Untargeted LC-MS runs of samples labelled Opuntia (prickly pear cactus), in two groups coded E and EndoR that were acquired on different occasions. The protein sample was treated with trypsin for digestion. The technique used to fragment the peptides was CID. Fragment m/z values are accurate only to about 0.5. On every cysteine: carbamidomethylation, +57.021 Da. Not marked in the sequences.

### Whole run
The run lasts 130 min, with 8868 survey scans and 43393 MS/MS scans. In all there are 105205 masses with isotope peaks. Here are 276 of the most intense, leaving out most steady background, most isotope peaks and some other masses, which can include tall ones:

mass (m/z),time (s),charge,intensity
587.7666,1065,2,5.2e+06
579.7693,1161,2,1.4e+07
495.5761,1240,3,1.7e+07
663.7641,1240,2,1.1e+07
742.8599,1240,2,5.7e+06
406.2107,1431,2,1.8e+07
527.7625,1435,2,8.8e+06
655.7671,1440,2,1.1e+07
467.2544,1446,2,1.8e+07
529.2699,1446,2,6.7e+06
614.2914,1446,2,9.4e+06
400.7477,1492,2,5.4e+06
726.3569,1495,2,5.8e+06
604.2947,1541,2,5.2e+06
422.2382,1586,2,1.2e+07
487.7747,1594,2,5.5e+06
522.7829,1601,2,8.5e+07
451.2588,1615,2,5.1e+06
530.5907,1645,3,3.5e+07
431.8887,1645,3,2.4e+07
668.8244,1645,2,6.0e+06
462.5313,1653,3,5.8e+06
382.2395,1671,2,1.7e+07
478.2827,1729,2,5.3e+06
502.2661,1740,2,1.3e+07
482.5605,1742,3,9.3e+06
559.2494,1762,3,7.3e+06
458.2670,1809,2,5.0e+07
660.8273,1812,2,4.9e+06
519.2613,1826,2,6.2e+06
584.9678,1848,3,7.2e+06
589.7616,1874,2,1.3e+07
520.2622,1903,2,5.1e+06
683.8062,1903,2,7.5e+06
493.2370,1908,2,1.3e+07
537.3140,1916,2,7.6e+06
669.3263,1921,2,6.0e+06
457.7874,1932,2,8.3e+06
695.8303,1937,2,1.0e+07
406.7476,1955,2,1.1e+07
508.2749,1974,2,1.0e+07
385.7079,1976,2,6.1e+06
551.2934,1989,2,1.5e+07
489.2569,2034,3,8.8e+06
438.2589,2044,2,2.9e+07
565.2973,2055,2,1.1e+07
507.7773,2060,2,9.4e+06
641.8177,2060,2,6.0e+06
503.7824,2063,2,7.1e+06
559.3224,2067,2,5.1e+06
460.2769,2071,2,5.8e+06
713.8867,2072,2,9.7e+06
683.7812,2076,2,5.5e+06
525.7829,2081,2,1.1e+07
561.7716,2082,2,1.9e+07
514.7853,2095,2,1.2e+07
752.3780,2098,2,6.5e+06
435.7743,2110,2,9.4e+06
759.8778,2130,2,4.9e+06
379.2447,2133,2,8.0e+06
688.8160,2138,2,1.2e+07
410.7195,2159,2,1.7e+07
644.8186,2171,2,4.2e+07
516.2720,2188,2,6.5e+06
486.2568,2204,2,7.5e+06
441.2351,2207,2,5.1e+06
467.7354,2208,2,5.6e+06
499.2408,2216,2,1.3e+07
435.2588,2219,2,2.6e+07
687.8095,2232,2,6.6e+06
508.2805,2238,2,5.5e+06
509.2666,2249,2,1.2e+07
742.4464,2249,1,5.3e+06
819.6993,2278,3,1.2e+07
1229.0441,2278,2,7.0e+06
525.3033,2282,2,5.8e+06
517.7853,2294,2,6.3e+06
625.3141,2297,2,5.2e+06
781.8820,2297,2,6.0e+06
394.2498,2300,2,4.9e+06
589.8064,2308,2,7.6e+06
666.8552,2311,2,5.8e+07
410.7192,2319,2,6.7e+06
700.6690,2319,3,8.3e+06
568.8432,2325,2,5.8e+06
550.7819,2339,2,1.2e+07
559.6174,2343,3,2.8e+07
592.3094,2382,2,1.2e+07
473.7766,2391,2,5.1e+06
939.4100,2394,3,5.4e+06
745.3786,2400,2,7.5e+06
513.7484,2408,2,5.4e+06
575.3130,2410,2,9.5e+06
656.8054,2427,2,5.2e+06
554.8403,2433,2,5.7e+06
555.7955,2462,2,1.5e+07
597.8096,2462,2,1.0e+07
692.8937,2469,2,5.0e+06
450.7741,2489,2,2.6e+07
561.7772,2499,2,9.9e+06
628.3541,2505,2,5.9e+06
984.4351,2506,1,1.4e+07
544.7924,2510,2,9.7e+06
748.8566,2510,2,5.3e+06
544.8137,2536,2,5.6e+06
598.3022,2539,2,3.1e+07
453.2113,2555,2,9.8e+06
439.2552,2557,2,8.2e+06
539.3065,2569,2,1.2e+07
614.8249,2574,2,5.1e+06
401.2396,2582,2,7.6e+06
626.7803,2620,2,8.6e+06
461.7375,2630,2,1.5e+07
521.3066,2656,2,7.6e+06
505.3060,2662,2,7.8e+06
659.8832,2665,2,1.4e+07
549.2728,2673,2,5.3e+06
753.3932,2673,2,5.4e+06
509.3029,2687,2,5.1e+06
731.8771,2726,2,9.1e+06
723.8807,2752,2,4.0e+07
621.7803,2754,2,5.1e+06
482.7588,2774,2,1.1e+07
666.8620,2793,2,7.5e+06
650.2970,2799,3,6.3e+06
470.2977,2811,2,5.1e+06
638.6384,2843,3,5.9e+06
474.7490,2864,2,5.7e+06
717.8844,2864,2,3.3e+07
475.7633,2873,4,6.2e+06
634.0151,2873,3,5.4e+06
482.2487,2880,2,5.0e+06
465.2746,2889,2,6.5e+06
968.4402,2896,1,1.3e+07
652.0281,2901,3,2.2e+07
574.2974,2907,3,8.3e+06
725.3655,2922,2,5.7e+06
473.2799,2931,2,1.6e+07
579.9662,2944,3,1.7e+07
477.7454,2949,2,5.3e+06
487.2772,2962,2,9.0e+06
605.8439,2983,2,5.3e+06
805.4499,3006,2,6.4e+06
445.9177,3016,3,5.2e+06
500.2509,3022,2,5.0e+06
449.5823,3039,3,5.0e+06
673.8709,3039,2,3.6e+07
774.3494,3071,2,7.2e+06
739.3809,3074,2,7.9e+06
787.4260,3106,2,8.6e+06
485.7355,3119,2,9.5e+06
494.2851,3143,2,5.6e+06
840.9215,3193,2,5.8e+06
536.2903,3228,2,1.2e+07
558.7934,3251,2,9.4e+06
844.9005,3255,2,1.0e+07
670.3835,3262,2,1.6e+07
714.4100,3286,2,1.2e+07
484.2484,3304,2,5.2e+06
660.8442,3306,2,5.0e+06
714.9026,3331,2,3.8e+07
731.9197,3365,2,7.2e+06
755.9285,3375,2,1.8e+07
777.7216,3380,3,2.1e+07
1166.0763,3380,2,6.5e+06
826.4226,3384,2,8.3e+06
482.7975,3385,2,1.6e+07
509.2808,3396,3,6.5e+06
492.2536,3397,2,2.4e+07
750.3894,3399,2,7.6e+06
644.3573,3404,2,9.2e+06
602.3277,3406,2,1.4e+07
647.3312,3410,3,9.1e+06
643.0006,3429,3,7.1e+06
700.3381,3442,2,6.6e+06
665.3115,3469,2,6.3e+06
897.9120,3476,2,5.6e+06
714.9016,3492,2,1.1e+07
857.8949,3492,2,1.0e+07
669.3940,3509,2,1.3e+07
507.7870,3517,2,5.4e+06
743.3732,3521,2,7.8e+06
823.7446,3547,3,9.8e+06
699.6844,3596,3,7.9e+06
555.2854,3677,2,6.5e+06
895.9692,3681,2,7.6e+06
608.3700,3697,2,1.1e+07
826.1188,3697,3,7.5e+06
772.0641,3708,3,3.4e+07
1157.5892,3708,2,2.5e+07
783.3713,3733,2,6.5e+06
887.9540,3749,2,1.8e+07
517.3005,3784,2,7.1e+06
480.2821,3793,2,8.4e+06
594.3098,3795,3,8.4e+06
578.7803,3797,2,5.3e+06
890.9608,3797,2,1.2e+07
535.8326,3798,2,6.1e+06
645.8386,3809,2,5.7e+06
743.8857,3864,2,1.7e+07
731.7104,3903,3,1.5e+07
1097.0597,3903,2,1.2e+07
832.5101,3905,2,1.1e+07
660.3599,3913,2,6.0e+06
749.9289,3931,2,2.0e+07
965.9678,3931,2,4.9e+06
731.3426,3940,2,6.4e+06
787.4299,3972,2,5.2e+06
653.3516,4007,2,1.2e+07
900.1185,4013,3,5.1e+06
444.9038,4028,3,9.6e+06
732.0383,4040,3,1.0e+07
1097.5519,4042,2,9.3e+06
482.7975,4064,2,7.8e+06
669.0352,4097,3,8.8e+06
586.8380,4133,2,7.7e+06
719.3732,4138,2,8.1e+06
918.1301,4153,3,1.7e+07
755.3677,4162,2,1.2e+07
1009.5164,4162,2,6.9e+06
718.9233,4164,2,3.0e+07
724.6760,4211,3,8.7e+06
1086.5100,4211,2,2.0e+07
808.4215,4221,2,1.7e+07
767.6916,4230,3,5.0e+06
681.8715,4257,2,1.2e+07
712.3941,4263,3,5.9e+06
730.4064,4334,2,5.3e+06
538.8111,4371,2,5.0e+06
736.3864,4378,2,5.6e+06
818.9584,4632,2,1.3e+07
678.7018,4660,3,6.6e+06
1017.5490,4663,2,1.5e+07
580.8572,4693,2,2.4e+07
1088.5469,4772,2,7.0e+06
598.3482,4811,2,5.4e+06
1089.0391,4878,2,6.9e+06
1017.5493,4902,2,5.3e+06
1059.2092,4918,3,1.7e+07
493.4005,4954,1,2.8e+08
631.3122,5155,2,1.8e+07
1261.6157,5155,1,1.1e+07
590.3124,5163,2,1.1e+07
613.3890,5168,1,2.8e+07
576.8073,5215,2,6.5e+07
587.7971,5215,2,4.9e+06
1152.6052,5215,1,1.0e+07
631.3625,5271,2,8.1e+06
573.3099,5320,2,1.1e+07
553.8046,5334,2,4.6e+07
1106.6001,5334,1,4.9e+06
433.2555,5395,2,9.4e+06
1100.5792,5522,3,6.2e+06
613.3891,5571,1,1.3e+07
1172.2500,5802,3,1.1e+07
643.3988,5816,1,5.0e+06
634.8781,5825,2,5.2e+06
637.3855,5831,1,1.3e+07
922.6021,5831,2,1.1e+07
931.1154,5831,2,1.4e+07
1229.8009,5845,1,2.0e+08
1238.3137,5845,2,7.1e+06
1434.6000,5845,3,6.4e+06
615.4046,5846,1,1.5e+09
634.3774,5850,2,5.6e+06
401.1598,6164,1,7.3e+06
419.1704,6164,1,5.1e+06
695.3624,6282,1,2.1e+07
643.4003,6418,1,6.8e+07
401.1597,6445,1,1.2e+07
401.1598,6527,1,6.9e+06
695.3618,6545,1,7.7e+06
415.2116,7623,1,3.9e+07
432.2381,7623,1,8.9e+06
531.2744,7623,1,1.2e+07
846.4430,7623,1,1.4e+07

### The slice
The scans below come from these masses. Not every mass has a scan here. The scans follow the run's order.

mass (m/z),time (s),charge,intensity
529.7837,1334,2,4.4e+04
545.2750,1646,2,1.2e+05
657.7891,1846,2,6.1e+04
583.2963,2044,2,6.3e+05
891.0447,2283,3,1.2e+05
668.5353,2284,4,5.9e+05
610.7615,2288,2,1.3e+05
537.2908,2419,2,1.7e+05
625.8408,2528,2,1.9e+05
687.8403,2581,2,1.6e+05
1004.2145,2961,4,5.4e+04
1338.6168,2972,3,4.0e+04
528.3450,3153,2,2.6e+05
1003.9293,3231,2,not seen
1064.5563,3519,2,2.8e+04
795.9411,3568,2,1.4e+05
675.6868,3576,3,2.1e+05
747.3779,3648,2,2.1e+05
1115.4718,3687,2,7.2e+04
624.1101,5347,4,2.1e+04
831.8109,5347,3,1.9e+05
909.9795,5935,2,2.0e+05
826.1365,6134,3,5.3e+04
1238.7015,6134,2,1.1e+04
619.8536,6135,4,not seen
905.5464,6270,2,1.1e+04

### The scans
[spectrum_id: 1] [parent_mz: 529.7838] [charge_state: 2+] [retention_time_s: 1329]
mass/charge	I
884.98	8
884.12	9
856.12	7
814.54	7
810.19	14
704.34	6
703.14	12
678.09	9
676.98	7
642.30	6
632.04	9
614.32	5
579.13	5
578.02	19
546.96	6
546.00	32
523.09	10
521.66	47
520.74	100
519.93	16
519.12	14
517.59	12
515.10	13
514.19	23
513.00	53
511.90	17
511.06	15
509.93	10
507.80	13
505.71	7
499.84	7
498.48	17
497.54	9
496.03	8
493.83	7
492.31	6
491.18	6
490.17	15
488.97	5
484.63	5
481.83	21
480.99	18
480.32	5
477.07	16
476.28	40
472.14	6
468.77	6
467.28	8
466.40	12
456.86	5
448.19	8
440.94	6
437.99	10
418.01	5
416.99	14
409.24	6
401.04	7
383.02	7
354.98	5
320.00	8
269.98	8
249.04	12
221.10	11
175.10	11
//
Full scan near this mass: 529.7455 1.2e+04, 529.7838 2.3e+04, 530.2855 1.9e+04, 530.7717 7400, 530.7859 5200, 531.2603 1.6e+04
ID: RQIDELER - 60%
Peak labels:
m/z 175.10: y1
m/z 416.99: y3
m/z 546.00: y4
m/z 513.00: b4
m/z 642.30: b5
m/z 884.12: b7
m/z 496.03: b4-NH3
m/z 520.74: p-H2O(2+)
m/z 418.01: y3 M+1
m/z 514.19: b4 M+1
m/z 546.96: y4 M+1

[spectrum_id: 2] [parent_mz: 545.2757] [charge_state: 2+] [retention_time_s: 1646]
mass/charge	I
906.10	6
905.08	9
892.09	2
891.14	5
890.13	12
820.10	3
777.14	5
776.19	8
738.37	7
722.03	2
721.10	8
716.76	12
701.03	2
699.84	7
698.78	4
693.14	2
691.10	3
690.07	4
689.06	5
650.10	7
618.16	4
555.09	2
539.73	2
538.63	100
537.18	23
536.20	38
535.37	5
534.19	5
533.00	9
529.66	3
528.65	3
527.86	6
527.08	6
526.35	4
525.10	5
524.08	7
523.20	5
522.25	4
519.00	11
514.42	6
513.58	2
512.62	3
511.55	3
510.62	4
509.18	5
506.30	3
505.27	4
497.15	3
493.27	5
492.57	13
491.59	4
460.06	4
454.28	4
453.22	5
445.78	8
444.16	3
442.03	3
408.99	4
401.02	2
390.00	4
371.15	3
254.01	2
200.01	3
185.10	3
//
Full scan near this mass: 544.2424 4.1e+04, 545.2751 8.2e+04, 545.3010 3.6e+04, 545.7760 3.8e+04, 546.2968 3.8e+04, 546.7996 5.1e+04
ID: EALKEEDQK - 20%; else ALKESDSPSR - 10%; else ALESADLGGEK - 5%
More than one peptide fits the precursor and some of the fragments.
Peak labels, assuming the first:
m/z 519.00: y4
m/z 536.20: p-H2O(2+)

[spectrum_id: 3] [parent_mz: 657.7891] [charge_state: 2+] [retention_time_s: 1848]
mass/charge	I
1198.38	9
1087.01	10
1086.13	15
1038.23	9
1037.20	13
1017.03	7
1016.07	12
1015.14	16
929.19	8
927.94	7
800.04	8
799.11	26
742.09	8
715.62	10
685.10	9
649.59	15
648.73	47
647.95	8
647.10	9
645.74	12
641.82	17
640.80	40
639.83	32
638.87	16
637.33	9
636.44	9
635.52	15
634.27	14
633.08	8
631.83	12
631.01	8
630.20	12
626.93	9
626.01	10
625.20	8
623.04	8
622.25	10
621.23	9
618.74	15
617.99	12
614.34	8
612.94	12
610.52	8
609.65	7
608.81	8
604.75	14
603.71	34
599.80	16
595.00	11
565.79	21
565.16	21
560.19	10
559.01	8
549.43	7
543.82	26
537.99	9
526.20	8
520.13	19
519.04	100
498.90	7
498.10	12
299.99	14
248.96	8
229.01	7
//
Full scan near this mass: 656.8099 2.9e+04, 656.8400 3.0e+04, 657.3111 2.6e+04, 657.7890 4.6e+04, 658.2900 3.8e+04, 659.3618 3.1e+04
ID: DLASEDADSYTK - 99%
Peak labels:
m/z 498.10: y4
m/z 799.11: y7
m/z 927.94: y8
m/z 1015.14: y9
m/z 1086.13: y10
m/z 543.82: y10(2+)
m/z 229.01: b2
m/z 299.99: b3
m/z 595.00: y5-H2O
m/z 612.94: y5 or b6-H2O
m/z 648.73: p-H2O(2+)
m/z 800.04: y7 M+1
m/z 1016.07: y9 M+1
m/z 1087.01: y10 M+1

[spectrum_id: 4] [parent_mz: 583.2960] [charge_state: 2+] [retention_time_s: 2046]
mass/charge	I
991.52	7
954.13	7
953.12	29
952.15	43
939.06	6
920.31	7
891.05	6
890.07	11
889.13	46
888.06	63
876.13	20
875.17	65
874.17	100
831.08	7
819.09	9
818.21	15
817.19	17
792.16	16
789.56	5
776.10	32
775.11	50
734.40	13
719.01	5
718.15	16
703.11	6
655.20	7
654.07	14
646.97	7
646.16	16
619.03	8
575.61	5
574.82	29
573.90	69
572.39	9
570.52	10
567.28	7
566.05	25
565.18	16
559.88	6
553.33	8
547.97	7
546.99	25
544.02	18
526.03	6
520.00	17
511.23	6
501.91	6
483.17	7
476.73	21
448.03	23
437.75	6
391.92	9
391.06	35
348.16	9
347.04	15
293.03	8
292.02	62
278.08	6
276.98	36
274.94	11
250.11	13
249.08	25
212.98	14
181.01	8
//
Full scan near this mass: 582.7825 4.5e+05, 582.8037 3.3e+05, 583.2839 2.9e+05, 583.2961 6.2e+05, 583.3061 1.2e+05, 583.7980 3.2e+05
ID: YQVEVVTGDR - 99%
Peak labels:
m/z 347.04: y3
m/z 448.03: y4
m/z 546.99: y5
m/z 646.16: y6
m/z 775.11: y7
m/z 874.17: y8
m/z 437.75: y8(2+)
m/z 292.02: b2
m/z 391.06: b3
m/z 520.00: b4
m/z 619.03: b5
m/z 718.15: b6
m/z 274.94: b2-NH3
m/z 573.90: p-H2O(2+)
m/z 391.92: b3 M+1
m/z 547.97: y5 M+1
m/z 646.97: y6 M+1
m/z 719.01: b6 M+1
m/z 776.10: y7 M+1
m/z 875.17: y8 M+1

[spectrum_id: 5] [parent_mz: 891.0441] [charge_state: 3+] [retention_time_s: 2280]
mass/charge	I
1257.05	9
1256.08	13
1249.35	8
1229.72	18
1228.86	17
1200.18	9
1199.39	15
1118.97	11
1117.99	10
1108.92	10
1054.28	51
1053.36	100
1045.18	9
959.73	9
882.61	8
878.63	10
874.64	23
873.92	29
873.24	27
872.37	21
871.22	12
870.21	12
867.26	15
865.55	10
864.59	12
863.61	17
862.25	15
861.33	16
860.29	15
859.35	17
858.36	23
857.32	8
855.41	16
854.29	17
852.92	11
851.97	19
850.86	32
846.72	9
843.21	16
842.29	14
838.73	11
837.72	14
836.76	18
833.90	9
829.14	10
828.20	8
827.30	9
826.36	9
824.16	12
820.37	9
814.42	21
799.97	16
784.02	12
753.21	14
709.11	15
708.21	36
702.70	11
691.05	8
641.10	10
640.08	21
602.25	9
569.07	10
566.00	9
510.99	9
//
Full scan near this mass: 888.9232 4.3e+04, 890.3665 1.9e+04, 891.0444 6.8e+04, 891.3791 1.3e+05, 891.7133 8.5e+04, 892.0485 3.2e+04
ID: SGEYEPEDHPDPDTDYALAQEHR - 99%
Peak labels:
m/z 753.21: y6
m/z 708.21: y12(2+)
m/z 814.42: y14(2+)
m/z 1053.36: y18(2+)
m/z 1117.99: y19(2+)
m/z 1249.35: b22(2+)
m/z 843.21: b15(2+) or y21(3+)

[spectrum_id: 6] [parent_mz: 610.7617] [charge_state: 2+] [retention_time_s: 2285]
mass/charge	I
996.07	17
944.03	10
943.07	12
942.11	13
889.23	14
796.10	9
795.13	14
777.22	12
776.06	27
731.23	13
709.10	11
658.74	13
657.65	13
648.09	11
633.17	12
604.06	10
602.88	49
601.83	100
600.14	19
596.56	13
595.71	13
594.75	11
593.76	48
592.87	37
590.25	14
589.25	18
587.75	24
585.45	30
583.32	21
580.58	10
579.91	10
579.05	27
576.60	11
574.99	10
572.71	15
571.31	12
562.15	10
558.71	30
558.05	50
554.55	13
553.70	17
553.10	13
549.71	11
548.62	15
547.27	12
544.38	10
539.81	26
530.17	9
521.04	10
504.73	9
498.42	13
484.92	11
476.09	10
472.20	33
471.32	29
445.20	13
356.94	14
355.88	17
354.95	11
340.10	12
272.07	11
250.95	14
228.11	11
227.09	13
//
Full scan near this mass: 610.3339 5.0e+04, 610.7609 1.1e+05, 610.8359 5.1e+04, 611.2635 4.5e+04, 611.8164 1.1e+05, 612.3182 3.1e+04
ID: DYFM(+15.99)TAEEAK - 99%
Peak labels:
m/z 476.09: y4
m/z 547.27: y5
m/z 472.20: y8(2+)
m/z 601.83: p-H2O(2+)

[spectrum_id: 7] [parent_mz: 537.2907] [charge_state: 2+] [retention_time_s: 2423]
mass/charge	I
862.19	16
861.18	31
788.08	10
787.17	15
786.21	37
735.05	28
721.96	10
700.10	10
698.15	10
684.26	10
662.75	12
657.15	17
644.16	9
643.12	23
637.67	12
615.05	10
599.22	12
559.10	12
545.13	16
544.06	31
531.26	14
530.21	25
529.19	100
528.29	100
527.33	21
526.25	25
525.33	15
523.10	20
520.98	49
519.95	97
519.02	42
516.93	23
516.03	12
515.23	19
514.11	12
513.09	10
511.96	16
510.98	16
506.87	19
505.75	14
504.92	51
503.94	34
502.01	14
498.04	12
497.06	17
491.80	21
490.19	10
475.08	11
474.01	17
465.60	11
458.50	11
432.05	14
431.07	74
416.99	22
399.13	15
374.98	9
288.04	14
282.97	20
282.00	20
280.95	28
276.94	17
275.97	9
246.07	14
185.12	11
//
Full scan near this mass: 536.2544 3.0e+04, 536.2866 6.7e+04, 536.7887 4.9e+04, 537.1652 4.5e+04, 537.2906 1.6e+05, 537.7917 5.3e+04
ID: WTEIIGQAR - 99%
Peak labels:
m/z 246.07: y2
m/z 431.07: y4
m/z 544.06: y5
m/z 657.15: y6
m/z 786.21: y7
m/z 288.04: b2
m/z 416.99: b3
m/z 643.12: b5
m/z 700.10: b6
m/z 399.13: b3-H2O
m/z 528.29: p-H2O(2+)
m/z 432.05: y4 M+1
m/z 644.16: b5 M+1
m/z 787.17: y7 M+1

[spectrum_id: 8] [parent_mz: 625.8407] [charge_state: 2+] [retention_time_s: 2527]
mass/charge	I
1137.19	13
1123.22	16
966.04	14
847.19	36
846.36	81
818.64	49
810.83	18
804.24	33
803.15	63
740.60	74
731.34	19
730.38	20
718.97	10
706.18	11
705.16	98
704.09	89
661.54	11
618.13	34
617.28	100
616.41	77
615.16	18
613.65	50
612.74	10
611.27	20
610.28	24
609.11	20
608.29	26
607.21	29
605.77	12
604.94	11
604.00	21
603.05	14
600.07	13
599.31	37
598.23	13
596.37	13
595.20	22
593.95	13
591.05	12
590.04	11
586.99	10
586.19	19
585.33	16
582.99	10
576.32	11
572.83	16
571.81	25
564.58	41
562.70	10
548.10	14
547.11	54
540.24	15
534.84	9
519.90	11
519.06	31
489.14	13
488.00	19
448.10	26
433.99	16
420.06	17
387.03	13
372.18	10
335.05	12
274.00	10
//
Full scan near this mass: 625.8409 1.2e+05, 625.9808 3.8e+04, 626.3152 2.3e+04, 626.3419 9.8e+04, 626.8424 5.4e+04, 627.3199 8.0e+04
ID: IGGGYVSETIVR - 99%
Peak labels:
m/z 274.00: y2
m/z 387.03: y3
m/z 488.00: y4
m/z 704.09: y6
m/z 803.15: y7
m/z 448.10: b5
m/z 547.11: b6
m/z 420.06: a5
m/z 616.41: p-H2O(2+)
m/z 548.10: b6 M+1
m/z 804.24: y7 M+1

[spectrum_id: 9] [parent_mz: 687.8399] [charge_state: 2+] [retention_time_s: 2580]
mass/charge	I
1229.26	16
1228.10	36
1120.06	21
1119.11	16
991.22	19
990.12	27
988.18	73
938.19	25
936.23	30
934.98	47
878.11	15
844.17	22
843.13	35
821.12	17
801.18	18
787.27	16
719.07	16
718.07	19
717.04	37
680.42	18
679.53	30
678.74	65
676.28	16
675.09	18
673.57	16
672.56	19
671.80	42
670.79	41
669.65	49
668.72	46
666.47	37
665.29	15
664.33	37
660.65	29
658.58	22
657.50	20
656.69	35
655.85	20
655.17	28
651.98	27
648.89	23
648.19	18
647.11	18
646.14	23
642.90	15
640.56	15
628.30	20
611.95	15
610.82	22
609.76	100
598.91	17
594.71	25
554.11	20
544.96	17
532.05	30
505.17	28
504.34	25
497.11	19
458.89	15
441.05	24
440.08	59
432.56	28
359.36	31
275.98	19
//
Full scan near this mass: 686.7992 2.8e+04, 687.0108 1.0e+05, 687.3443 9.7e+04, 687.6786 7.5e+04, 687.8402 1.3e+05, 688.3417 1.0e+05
ID: GVVEFCEGGPPVK - 99%
Peak labels:
m/z 440.08: y4
m/z 497.11: y5
m/z 554.11: y6
m/z 843.13: y8
m/z 990.12: y9
m/z 1119.11: y10
m/z 609.76: y11(2+)
m/z 532.05: b5
m/z 821.12: b7
m/z 878.11: b8
m/z 934.98: b9
m/z 1228.10: b12
m/z 678.74: p-H2O(2+)
m/z 441.05: y4 M+1
m/z 844.17: y8 M+1
m/z 991.22: y9 M+1
m/z 1229.26: b12 M+1

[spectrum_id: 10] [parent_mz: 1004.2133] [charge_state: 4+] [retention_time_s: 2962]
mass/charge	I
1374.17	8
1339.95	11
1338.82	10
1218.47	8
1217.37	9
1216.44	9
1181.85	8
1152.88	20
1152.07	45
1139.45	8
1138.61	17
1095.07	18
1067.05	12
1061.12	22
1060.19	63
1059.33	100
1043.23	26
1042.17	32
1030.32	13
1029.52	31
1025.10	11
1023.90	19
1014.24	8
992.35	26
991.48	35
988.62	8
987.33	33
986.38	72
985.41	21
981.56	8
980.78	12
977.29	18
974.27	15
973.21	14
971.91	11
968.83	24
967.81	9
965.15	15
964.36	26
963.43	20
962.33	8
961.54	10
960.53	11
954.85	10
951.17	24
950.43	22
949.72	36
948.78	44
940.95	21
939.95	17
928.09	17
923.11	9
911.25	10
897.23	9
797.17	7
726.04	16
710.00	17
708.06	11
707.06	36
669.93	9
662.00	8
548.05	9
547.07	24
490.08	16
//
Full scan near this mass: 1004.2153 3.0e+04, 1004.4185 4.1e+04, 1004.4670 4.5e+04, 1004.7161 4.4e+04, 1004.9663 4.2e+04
ID: QAEAAESQLNPQADEENAPQVNSSVETETNKDLEEAK - 90%
Peak labels:
m/z 1059.33: y19(2+)
m/z 707.06: y19(3+)
m/z 1095.07: y20(2+)
m/z 1152.07: y21(2+)
m/z 1216.44: y22(2+)
m/z 1374.17: y25(2+)
m/z 991.48: y27(3+)
m/z 948.78: b18(2+)
m/z 939.95: b18-H2O(2+)
m/z 988.62: b19-H2O(2+)
m/z 1029.52: y28(3+) or y9-H2O
m/z 1338.82: y24(2+) or b13

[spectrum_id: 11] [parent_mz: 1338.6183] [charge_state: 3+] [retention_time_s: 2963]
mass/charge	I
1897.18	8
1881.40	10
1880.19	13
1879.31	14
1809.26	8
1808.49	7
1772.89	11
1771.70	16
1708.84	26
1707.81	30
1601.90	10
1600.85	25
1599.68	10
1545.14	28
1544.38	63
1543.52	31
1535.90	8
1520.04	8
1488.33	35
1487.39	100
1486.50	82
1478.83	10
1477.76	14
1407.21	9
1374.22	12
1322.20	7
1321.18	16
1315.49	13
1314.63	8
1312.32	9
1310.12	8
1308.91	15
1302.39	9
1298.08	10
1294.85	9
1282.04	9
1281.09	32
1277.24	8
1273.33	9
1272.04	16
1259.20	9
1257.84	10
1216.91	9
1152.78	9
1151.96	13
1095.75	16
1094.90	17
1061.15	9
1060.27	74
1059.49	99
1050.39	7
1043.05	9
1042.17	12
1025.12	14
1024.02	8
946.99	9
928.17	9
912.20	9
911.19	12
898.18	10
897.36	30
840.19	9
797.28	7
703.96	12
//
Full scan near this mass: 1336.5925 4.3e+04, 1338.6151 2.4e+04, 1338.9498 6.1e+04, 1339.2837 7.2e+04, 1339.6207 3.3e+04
Same neutral mass as scan 10, at another charge and at about the same time. Recurring here: that scan's y19(2+), y20(2+), y21(2+), y22(2+) and y25(2+).
ID: QAEAAESQLNPQADEENAPQVNSSVETETNKDLEEAK - 90%
Peak labels:
m/z 703.96: y12(2+)
m/z 897.36: y16(2+)
m/z 946.99: y17(2+)
m/z 1059.49: y19(2+)
m/z 1094.90: y20(2+)
m/z 1151.96: y21(2+)
m/z 1216.91: y22(2+)
m/z 1281.09: y23(2+)
m/z 1374.22: y25(2+)
m/z 1486.50: y27(2+)
m/z 1543.52: y28(2+)
m/z 1707.81: y31(2+)
m/z 1050.39: y19-H2O(2+)
m/z 1477.76: y27-H2O(2+)

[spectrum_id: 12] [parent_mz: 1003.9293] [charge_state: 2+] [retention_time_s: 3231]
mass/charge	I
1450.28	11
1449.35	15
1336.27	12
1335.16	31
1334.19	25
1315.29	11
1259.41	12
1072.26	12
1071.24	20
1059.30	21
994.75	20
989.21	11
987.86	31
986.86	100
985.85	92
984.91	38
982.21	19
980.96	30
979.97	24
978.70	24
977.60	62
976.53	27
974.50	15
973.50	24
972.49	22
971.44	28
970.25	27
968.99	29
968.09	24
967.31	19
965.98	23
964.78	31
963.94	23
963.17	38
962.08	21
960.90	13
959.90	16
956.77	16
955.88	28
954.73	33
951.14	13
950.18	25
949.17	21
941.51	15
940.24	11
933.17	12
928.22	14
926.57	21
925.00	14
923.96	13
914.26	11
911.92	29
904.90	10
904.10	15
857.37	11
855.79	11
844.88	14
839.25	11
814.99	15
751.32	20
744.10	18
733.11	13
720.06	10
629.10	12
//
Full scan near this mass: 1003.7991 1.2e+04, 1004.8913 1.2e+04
ID: SLEEVDPCEDLSDDDIR - 90%
Peak labels:
m/z 904.10: y15(2+)
m/z 1059.30: b9

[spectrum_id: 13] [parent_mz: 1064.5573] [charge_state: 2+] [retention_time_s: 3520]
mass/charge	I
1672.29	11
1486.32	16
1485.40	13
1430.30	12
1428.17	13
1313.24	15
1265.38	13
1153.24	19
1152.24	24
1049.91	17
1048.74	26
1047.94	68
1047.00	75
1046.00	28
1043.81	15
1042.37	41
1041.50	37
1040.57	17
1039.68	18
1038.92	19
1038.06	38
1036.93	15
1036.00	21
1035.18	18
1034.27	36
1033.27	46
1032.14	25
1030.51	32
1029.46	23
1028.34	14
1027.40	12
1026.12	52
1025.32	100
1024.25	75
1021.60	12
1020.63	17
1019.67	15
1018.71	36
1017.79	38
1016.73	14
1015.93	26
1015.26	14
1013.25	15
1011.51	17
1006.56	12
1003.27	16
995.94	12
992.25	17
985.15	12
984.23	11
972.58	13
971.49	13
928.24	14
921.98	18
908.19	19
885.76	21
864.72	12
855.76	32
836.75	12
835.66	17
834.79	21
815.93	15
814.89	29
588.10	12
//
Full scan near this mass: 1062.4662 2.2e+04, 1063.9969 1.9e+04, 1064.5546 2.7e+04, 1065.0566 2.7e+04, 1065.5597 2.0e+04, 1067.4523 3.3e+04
ID: GLDVDSLYISHIQVNQAQK - 70%; else SSSSTTNRSTTPSSARFLLK - 5%
More than one peptide fits the precursor and some of the fragments.
Peak labels, assuming the first:
m/z 588.10: y5
m/z 921.98: y16(2+)
m/z 1036.00: y18(2+)

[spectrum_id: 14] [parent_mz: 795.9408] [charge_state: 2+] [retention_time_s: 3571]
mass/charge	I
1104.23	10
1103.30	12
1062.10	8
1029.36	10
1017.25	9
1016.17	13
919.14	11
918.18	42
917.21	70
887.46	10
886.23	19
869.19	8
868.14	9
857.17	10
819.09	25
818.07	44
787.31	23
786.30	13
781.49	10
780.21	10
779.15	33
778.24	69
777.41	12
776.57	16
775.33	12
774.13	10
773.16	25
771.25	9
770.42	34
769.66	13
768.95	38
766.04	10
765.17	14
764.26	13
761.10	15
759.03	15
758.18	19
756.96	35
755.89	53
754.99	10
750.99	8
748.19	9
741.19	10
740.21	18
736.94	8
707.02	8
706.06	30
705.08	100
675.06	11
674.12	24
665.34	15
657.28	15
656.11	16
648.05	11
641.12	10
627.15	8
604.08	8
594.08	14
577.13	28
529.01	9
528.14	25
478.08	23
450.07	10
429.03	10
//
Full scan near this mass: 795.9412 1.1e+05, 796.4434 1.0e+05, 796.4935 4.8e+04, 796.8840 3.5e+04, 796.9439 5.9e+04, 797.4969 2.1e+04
ID: FLVQSVVLPDGTSTK - 90%
Peak labels:
m/z 705.08: y7
m/z 818.07: y8
m/z 917.21: y9
m/z 1016.17: y10
m/z 1103.30: y11
m/z 674.12: b6
m/z 773.16: b7
m/z 886.23: b8
m/z 656.11: b6-H2O
m/z 675.06: b6 M+1
m/z 706.06: y7 M+1
m/z 774.13: b7 M+1
m/z 819.09: y8 M+1
m/z 918.18: y9 M+1
m/z 1017.25: y10 M+1
m/z 1104.23: y11 M+1

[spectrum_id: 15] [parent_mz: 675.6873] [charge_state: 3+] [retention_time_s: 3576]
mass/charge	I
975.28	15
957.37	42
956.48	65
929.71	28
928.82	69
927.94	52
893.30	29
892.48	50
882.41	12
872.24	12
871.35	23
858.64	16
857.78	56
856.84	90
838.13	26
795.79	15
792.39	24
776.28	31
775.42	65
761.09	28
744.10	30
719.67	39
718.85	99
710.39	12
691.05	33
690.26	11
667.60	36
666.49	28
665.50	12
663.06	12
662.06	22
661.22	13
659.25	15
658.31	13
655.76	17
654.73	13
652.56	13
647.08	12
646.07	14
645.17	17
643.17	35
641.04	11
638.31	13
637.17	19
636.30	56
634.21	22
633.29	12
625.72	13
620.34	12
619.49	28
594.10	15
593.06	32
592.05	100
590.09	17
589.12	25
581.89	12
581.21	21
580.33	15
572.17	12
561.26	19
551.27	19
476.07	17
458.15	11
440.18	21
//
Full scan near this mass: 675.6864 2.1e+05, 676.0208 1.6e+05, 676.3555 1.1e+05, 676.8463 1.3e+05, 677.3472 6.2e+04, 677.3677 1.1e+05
ID: LGAAYLGLHQYSDAIAAYK - 99%
Peak labels:
m/z 636.30: y6
m/z 838.13: y8
m/z 690.26: y12(2+)
m/z 718.85: y13(2+)
m/z 775.42: y14(2+)
m/z 856.84: y15(2+)
m/z 892.48: y16(2+)
m/z 927.94: y17(2+)
m/z 956.48: y18(2+)
m/z 476.07: b5
m/z 589.12: b6
m/z 637.17: y6 M+1

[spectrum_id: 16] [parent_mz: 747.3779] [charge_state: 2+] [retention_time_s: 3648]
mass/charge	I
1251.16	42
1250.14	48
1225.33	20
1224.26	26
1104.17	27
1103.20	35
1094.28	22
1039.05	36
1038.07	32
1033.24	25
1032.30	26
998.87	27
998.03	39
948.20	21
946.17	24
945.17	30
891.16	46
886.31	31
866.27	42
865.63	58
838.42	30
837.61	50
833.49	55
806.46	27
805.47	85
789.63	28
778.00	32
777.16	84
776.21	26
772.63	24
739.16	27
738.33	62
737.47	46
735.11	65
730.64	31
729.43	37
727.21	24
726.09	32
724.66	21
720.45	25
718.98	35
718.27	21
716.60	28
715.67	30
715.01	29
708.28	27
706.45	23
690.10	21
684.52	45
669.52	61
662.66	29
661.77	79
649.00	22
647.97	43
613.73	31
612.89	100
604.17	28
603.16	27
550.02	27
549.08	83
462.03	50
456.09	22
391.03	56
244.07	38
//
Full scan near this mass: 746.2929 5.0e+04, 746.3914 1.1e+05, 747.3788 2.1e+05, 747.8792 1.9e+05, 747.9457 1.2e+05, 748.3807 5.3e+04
ID: GVIWFDQVSAM(+15.99)PK - 99%
Peak labels:
m/z 244.07: y2
m/z 391.03: y3
m/z 462.03: y4
m/z 549.08: y5
m/z 647.97: y6
m/z 776.21: y7
m/z 891.16: y8
m/z 1038.07: y9
m/z 1224.26: y10
m/z 612.89: y10(2+)
m/z 718.98: y12(2+)
m/z 456.09: b4
m/z 603.16: b5
m/z 718.27: b6
m/z 945.17: b8
m/z 1032.30: b9
m/z 1103.20: b10
m/z 690.10: a6
m/z 738.33: p-H2O(2+)
m/z 550.02: y5 M+1
m/z 649.00: y6 M+1
m/z 1104.17: b10 M+1
m/z 1225.33: y10 M+1

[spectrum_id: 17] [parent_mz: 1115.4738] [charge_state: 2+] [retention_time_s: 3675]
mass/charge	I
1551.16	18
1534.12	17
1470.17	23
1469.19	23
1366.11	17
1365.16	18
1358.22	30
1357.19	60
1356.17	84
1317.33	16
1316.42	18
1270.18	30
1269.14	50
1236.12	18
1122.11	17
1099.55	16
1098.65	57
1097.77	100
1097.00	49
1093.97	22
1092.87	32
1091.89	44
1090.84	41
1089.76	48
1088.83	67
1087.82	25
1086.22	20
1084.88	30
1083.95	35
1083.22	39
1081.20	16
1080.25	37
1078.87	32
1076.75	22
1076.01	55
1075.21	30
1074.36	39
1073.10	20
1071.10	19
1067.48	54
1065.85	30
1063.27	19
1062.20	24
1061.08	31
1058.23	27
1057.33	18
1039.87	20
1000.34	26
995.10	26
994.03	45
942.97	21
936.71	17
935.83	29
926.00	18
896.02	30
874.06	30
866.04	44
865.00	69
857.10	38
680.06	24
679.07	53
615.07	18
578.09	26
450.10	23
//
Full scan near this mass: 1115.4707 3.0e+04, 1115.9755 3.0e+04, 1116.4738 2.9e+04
ID: DDEGTNELSFQEWTQQM(+15.99)R - 99%
Peak labels:
m/z 450.10: y3
m/z 578.09: y4
m/z 679.07: y5
m/z 865.00: y6
m/z 994.03: y7
m/z 1122.11: y8
m/z 1269.14: y9
m/z 1356.17: y10
m/z 1469.19: y11
m/z 935.83: y15(2+)
m/z 1000.34: y16(2+)
m/z 874.06: b8
m/z 1236.12: b11
m/z 1365.16: b12
m/z 1551.16: b13
m/z 942.97: b9-H2O
m/z 1534.12: b13-NH3
m/z 857.10: b8-NH3 or y13(2+)
m/z 680.06: y5 M+1
m/z 866.04: y6 M+1
m/z 995.10: y7 M+1
m/z 1270.18: y9 M+1
m/z 1357.19: y10 M+1
m/z 1366.11: b12 M+1
m/z 1470.17: y11 M+1

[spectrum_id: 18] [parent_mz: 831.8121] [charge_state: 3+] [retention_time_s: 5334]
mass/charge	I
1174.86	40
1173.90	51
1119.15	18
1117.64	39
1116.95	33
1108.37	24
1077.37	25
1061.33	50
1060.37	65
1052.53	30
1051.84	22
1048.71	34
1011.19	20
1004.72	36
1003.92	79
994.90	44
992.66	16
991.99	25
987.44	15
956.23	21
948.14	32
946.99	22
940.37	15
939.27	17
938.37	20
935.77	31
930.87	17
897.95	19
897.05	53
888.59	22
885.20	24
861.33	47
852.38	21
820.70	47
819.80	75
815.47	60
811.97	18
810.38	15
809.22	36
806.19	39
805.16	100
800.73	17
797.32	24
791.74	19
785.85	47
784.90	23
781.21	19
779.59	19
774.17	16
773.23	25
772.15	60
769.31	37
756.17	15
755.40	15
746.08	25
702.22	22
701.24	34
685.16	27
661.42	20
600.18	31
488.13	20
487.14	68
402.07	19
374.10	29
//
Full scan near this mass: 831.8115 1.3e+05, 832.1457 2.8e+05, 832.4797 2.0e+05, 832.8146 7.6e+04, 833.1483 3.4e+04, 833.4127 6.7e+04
ID: QKPLLIVAEDVDSEALATLILNK - 99%
Peak labels:
m/z 374.10: y3
m/z 487.14: y4
m/z 600.18: y5
m/z 701.24: y6
m/z 772.15: y7
m/z 885.20: y8
m/z 956.23: y9
m/z 1119.15: y21(2+)
m/z 661.42: b12(2+)
m/z 769.31: b14(2+)
m/z 805.16: b15(2+)
m/z 861.33: b16(2+)
m/z 897.05: b17(2+)
m/z 1003.92: b19(2+)
m/z 1060.37: b20(2+)
m/z 1116.95: b21(2+)
m/z 1173.90: b22(2+)
m/z 852.38: b16-H2O(2+)
m/z 938.37: y9-H2O or b18-H2O(2+)
m/z 488.13: y4 M+1
m/z 773.23: y7 M+1

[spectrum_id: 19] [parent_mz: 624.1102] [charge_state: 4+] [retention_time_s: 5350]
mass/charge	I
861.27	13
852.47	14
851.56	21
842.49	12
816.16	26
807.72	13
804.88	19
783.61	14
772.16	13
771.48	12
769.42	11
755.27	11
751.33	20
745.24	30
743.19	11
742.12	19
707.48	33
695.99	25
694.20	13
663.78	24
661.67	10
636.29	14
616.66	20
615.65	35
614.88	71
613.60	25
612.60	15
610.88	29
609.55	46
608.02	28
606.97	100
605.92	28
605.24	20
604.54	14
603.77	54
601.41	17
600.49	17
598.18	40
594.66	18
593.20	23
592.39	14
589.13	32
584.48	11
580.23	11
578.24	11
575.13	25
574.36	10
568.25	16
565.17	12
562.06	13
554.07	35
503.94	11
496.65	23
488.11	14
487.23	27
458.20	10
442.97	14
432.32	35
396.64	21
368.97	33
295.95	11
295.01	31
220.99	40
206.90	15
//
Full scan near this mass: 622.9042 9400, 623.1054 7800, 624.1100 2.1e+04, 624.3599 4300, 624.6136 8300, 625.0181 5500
Same neutral mass as scan 18, at another charge and at about the same time. The peaks in common include scan 18's b12(2+), b14(2+), b15(2+), y4 and y5.
ID: QKPLLIVAEDVDSEALATLILNK - 99%
Peak labels:
m/z 487.23: y4
m/z 600.49: y5
m/z 694.20: y13(2+)
m/z 751.33: y14(2+)
m/z 816.16: y15(2+)
m/z 851.56: y16(2+)
m/z 432.32: b8(2+)
m/z 603.77: b11(2+)
m/z 661.67: b12(2+)
m/z 769.42: b14(2+)
m/z 804.88: b15(2+)

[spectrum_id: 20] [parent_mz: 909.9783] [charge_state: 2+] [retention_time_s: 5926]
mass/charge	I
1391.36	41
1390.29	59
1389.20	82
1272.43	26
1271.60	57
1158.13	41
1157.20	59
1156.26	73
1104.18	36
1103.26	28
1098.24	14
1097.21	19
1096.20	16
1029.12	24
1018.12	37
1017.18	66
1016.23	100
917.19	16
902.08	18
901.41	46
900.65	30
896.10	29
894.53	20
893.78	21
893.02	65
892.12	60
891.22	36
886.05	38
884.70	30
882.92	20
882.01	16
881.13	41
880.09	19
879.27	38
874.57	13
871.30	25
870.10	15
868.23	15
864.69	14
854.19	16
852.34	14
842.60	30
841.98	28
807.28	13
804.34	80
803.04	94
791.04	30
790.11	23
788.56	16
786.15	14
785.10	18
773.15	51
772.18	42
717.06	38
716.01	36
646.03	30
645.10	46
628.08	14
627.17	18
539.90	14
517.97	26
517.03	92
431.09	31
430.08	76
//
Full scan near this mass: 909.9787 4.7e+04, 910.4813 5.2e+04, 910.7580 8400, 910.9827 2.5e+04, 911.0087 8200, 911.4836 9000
ID: (+42.01)-ALDITSFLLSAQSPDAK - 90%
Peak labels:
m/z 430.08: y4
m/z 517.03: y5
m/z 645.10: y6
m/z 803.04: y8
m/z 790.11: b7
m/z 1016.23: b9
m/z 1103.26: b10
m/z 627.17: y6-H2O
m/z 772.18: b7-H2O
m/z 900.65: p-H2O(2+)
m/z 431.09: y4 M+1
m/z 517.97: y5 M+1
m/z 1017.18: b9 M+1

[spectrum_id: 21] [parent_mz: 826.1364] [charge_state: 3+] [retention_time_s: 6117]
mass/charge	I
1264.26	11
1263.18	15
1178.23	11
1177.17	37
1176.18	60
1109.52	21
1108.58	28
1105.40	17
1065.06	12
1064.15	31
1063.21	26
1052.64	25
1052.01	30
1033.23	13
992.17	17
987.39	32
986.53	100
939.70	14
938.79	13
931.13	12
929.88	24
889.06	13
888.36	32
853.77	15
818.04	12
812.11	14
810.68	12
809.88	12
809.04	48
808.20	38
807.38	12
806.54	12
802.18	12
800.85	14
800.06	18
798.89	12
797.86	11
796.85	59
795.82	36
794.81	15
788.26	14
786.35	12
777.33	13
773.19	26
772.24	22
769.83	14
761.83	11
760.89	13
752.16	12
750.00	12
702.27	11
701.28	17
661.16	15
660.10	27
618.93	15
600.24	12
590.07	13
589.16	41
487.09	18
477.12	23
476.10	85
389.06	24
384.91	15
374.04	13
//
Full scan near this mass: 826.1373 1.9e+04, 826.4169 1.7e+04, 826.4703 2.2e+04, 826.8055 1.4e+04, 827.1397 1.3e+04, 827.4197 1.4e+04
Relative to scan 19, the neutral mass is about 17.02 Da lighter. The peaks in common include that scan's y5. Shifted by that mass, divided by the ion's charge: that scan's b14(2+) to 760.89, b15(2+) to 796.85.
ID: (-17.03)-QKPLLIVAEDVDSEALATLILNK - 90%
Peak labels:
m/z 374.04: y3
m/z 600.24: y5
m/z 701.28: y6
m/z 760.89: b14(2+)
m/z 796.85: b15(2+)
m/z 888.36: b17(2+)
m/z 1052.01: b20(2+)
m/z 1108.58: b21(2+)
m/z 986.53: b19-H2O(2+)

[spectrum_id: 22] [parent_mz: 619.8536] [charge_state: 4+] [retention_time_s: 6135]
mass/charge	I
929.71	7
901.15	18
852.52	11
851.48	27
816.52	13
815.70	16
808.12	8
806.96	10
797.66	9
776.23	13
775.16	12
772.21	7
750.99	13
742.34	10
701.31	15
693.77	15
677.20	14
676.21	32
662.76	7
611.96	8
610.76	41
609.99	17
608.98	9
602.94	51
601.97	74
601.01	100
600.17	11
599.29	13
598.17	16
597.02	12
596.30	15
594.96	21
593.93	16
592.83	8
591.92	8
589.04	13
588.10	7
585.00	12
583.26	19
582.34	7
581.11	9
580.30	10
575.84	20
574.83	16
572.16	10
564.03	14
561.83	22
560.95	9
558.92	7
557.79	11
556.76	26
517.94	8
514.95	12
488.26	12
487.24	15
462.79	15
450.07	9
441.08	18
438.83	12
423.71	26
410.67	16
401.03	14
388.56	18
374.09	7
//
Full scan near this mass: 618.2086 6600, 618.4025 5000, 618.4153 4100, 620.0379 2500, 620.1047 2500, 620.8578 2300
Relative to scan 18, this peptide measures about 17.03 Da lighter. Shared peaks include that scan's y3, y4 and y6.
ID: (-17.03)-QKPLLIVAEDVDSEALATLILNK - 99%
Peak labels:
m/z 374.09: y3
m/z 487.24: y4
m/z 701.31: y6
m/z 851.48: y16(2+)
m/z 901.15: y17(2+)
m/z 676.21: b6
m/z 677.20: b6 M+1

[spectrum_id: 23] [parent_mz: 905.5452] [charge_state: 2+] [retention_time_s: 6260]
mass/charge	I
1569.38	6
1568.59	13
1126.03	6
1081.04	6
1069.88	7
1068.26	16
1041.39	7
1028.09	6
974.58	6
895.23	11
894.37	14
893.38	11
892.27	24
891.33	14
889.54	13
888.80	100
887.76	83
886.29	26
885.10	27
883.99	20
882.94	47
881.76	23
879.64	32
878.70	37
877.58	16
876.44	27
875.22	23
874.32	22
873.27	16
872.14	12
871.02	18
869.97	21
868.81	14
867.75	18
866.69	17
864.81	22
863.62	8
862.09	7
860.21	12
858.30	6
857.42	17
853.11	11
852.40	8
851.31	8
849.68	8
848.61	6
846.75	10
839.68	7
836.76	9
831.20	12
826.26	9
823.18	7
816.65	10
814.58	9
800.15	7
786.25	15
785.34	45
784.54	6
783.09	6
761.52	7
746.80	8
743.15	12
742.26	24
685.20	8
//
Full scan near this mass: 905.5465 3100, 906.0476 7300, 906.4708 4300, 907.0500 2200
ID: LKIRLNEEEVAIAAIK - 30%; else IQPVFVVDVAGAIVAALK - 25%
More than one peptide fits the precursor and some of the fragments.
Peak labels, assuming the first:
m/z 814.58: y8
m/z 785.34: y14(2+)
m/z 867.75: b7
m/z 849.68: b7-H2O
m/z 839.68: a7

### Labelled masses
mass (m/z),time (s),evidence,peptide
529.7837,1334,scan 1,RQIDELER (uncertain)
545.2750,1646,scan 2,EALKEEDQK (only a guess)
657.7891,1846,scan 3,DLASEDADSYTK
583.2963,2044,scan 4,YQVEVVTGDR
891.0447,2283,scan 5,SGEYEPEDHPDPDTDYALAQEHR
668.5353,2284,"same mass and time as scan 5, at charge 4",SGEYEPEDHPDPDTDYALAQEHR
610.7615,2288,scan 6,DYFM(+15.99)TAEEAK
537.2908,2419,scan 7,WTEIIGQAR
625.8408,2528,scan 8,IGGGYVSETIVR
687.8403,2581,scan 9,GVVEFCEGGPPVK
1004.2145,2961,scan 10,QAEAAESQLNPQADEENAPQVNSSVETETNKDLEEAK
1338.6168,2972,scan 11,QAEAAESQLNPQADEENAPQVNSSVETETNKDLEEAK
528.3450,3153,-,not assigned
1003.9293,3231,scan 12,SLEEVDPCEDLSDDDIR
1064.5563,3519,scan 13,GLDVDSLYISHIQVNQAQK (uncertain)
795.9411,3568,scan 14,FLVQSVVLPDGTSTK
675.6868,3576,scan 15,LGAAYLGLHQYSDAIAAYK
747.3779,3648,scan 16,GVIWFDQVSAM(+15.99)PK
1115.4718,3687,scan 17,DDEGTNELSFQEWTQQM(+15.99)R
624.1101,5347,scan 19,QKPLLIVAEDVDSEALATLILNK
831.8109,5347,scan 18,QKPLLIVAEDVDSEALATLILNK
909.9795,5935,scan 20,(+42.01)-ALDITSFLLSAQSPDAK
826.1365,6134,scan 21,(-17.03)-QKPLLIVAEDVDSEALATLILNK
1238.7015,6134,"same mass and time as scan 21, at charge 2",(-17.03)-QKPLLIVAEDVDSEALATLILNK
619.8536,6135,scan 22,(-17.03)-QKPLLIVAEDVDSEALATLILNK
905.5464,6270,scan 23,LKIRLNEEEVAIAAIK (only a guess)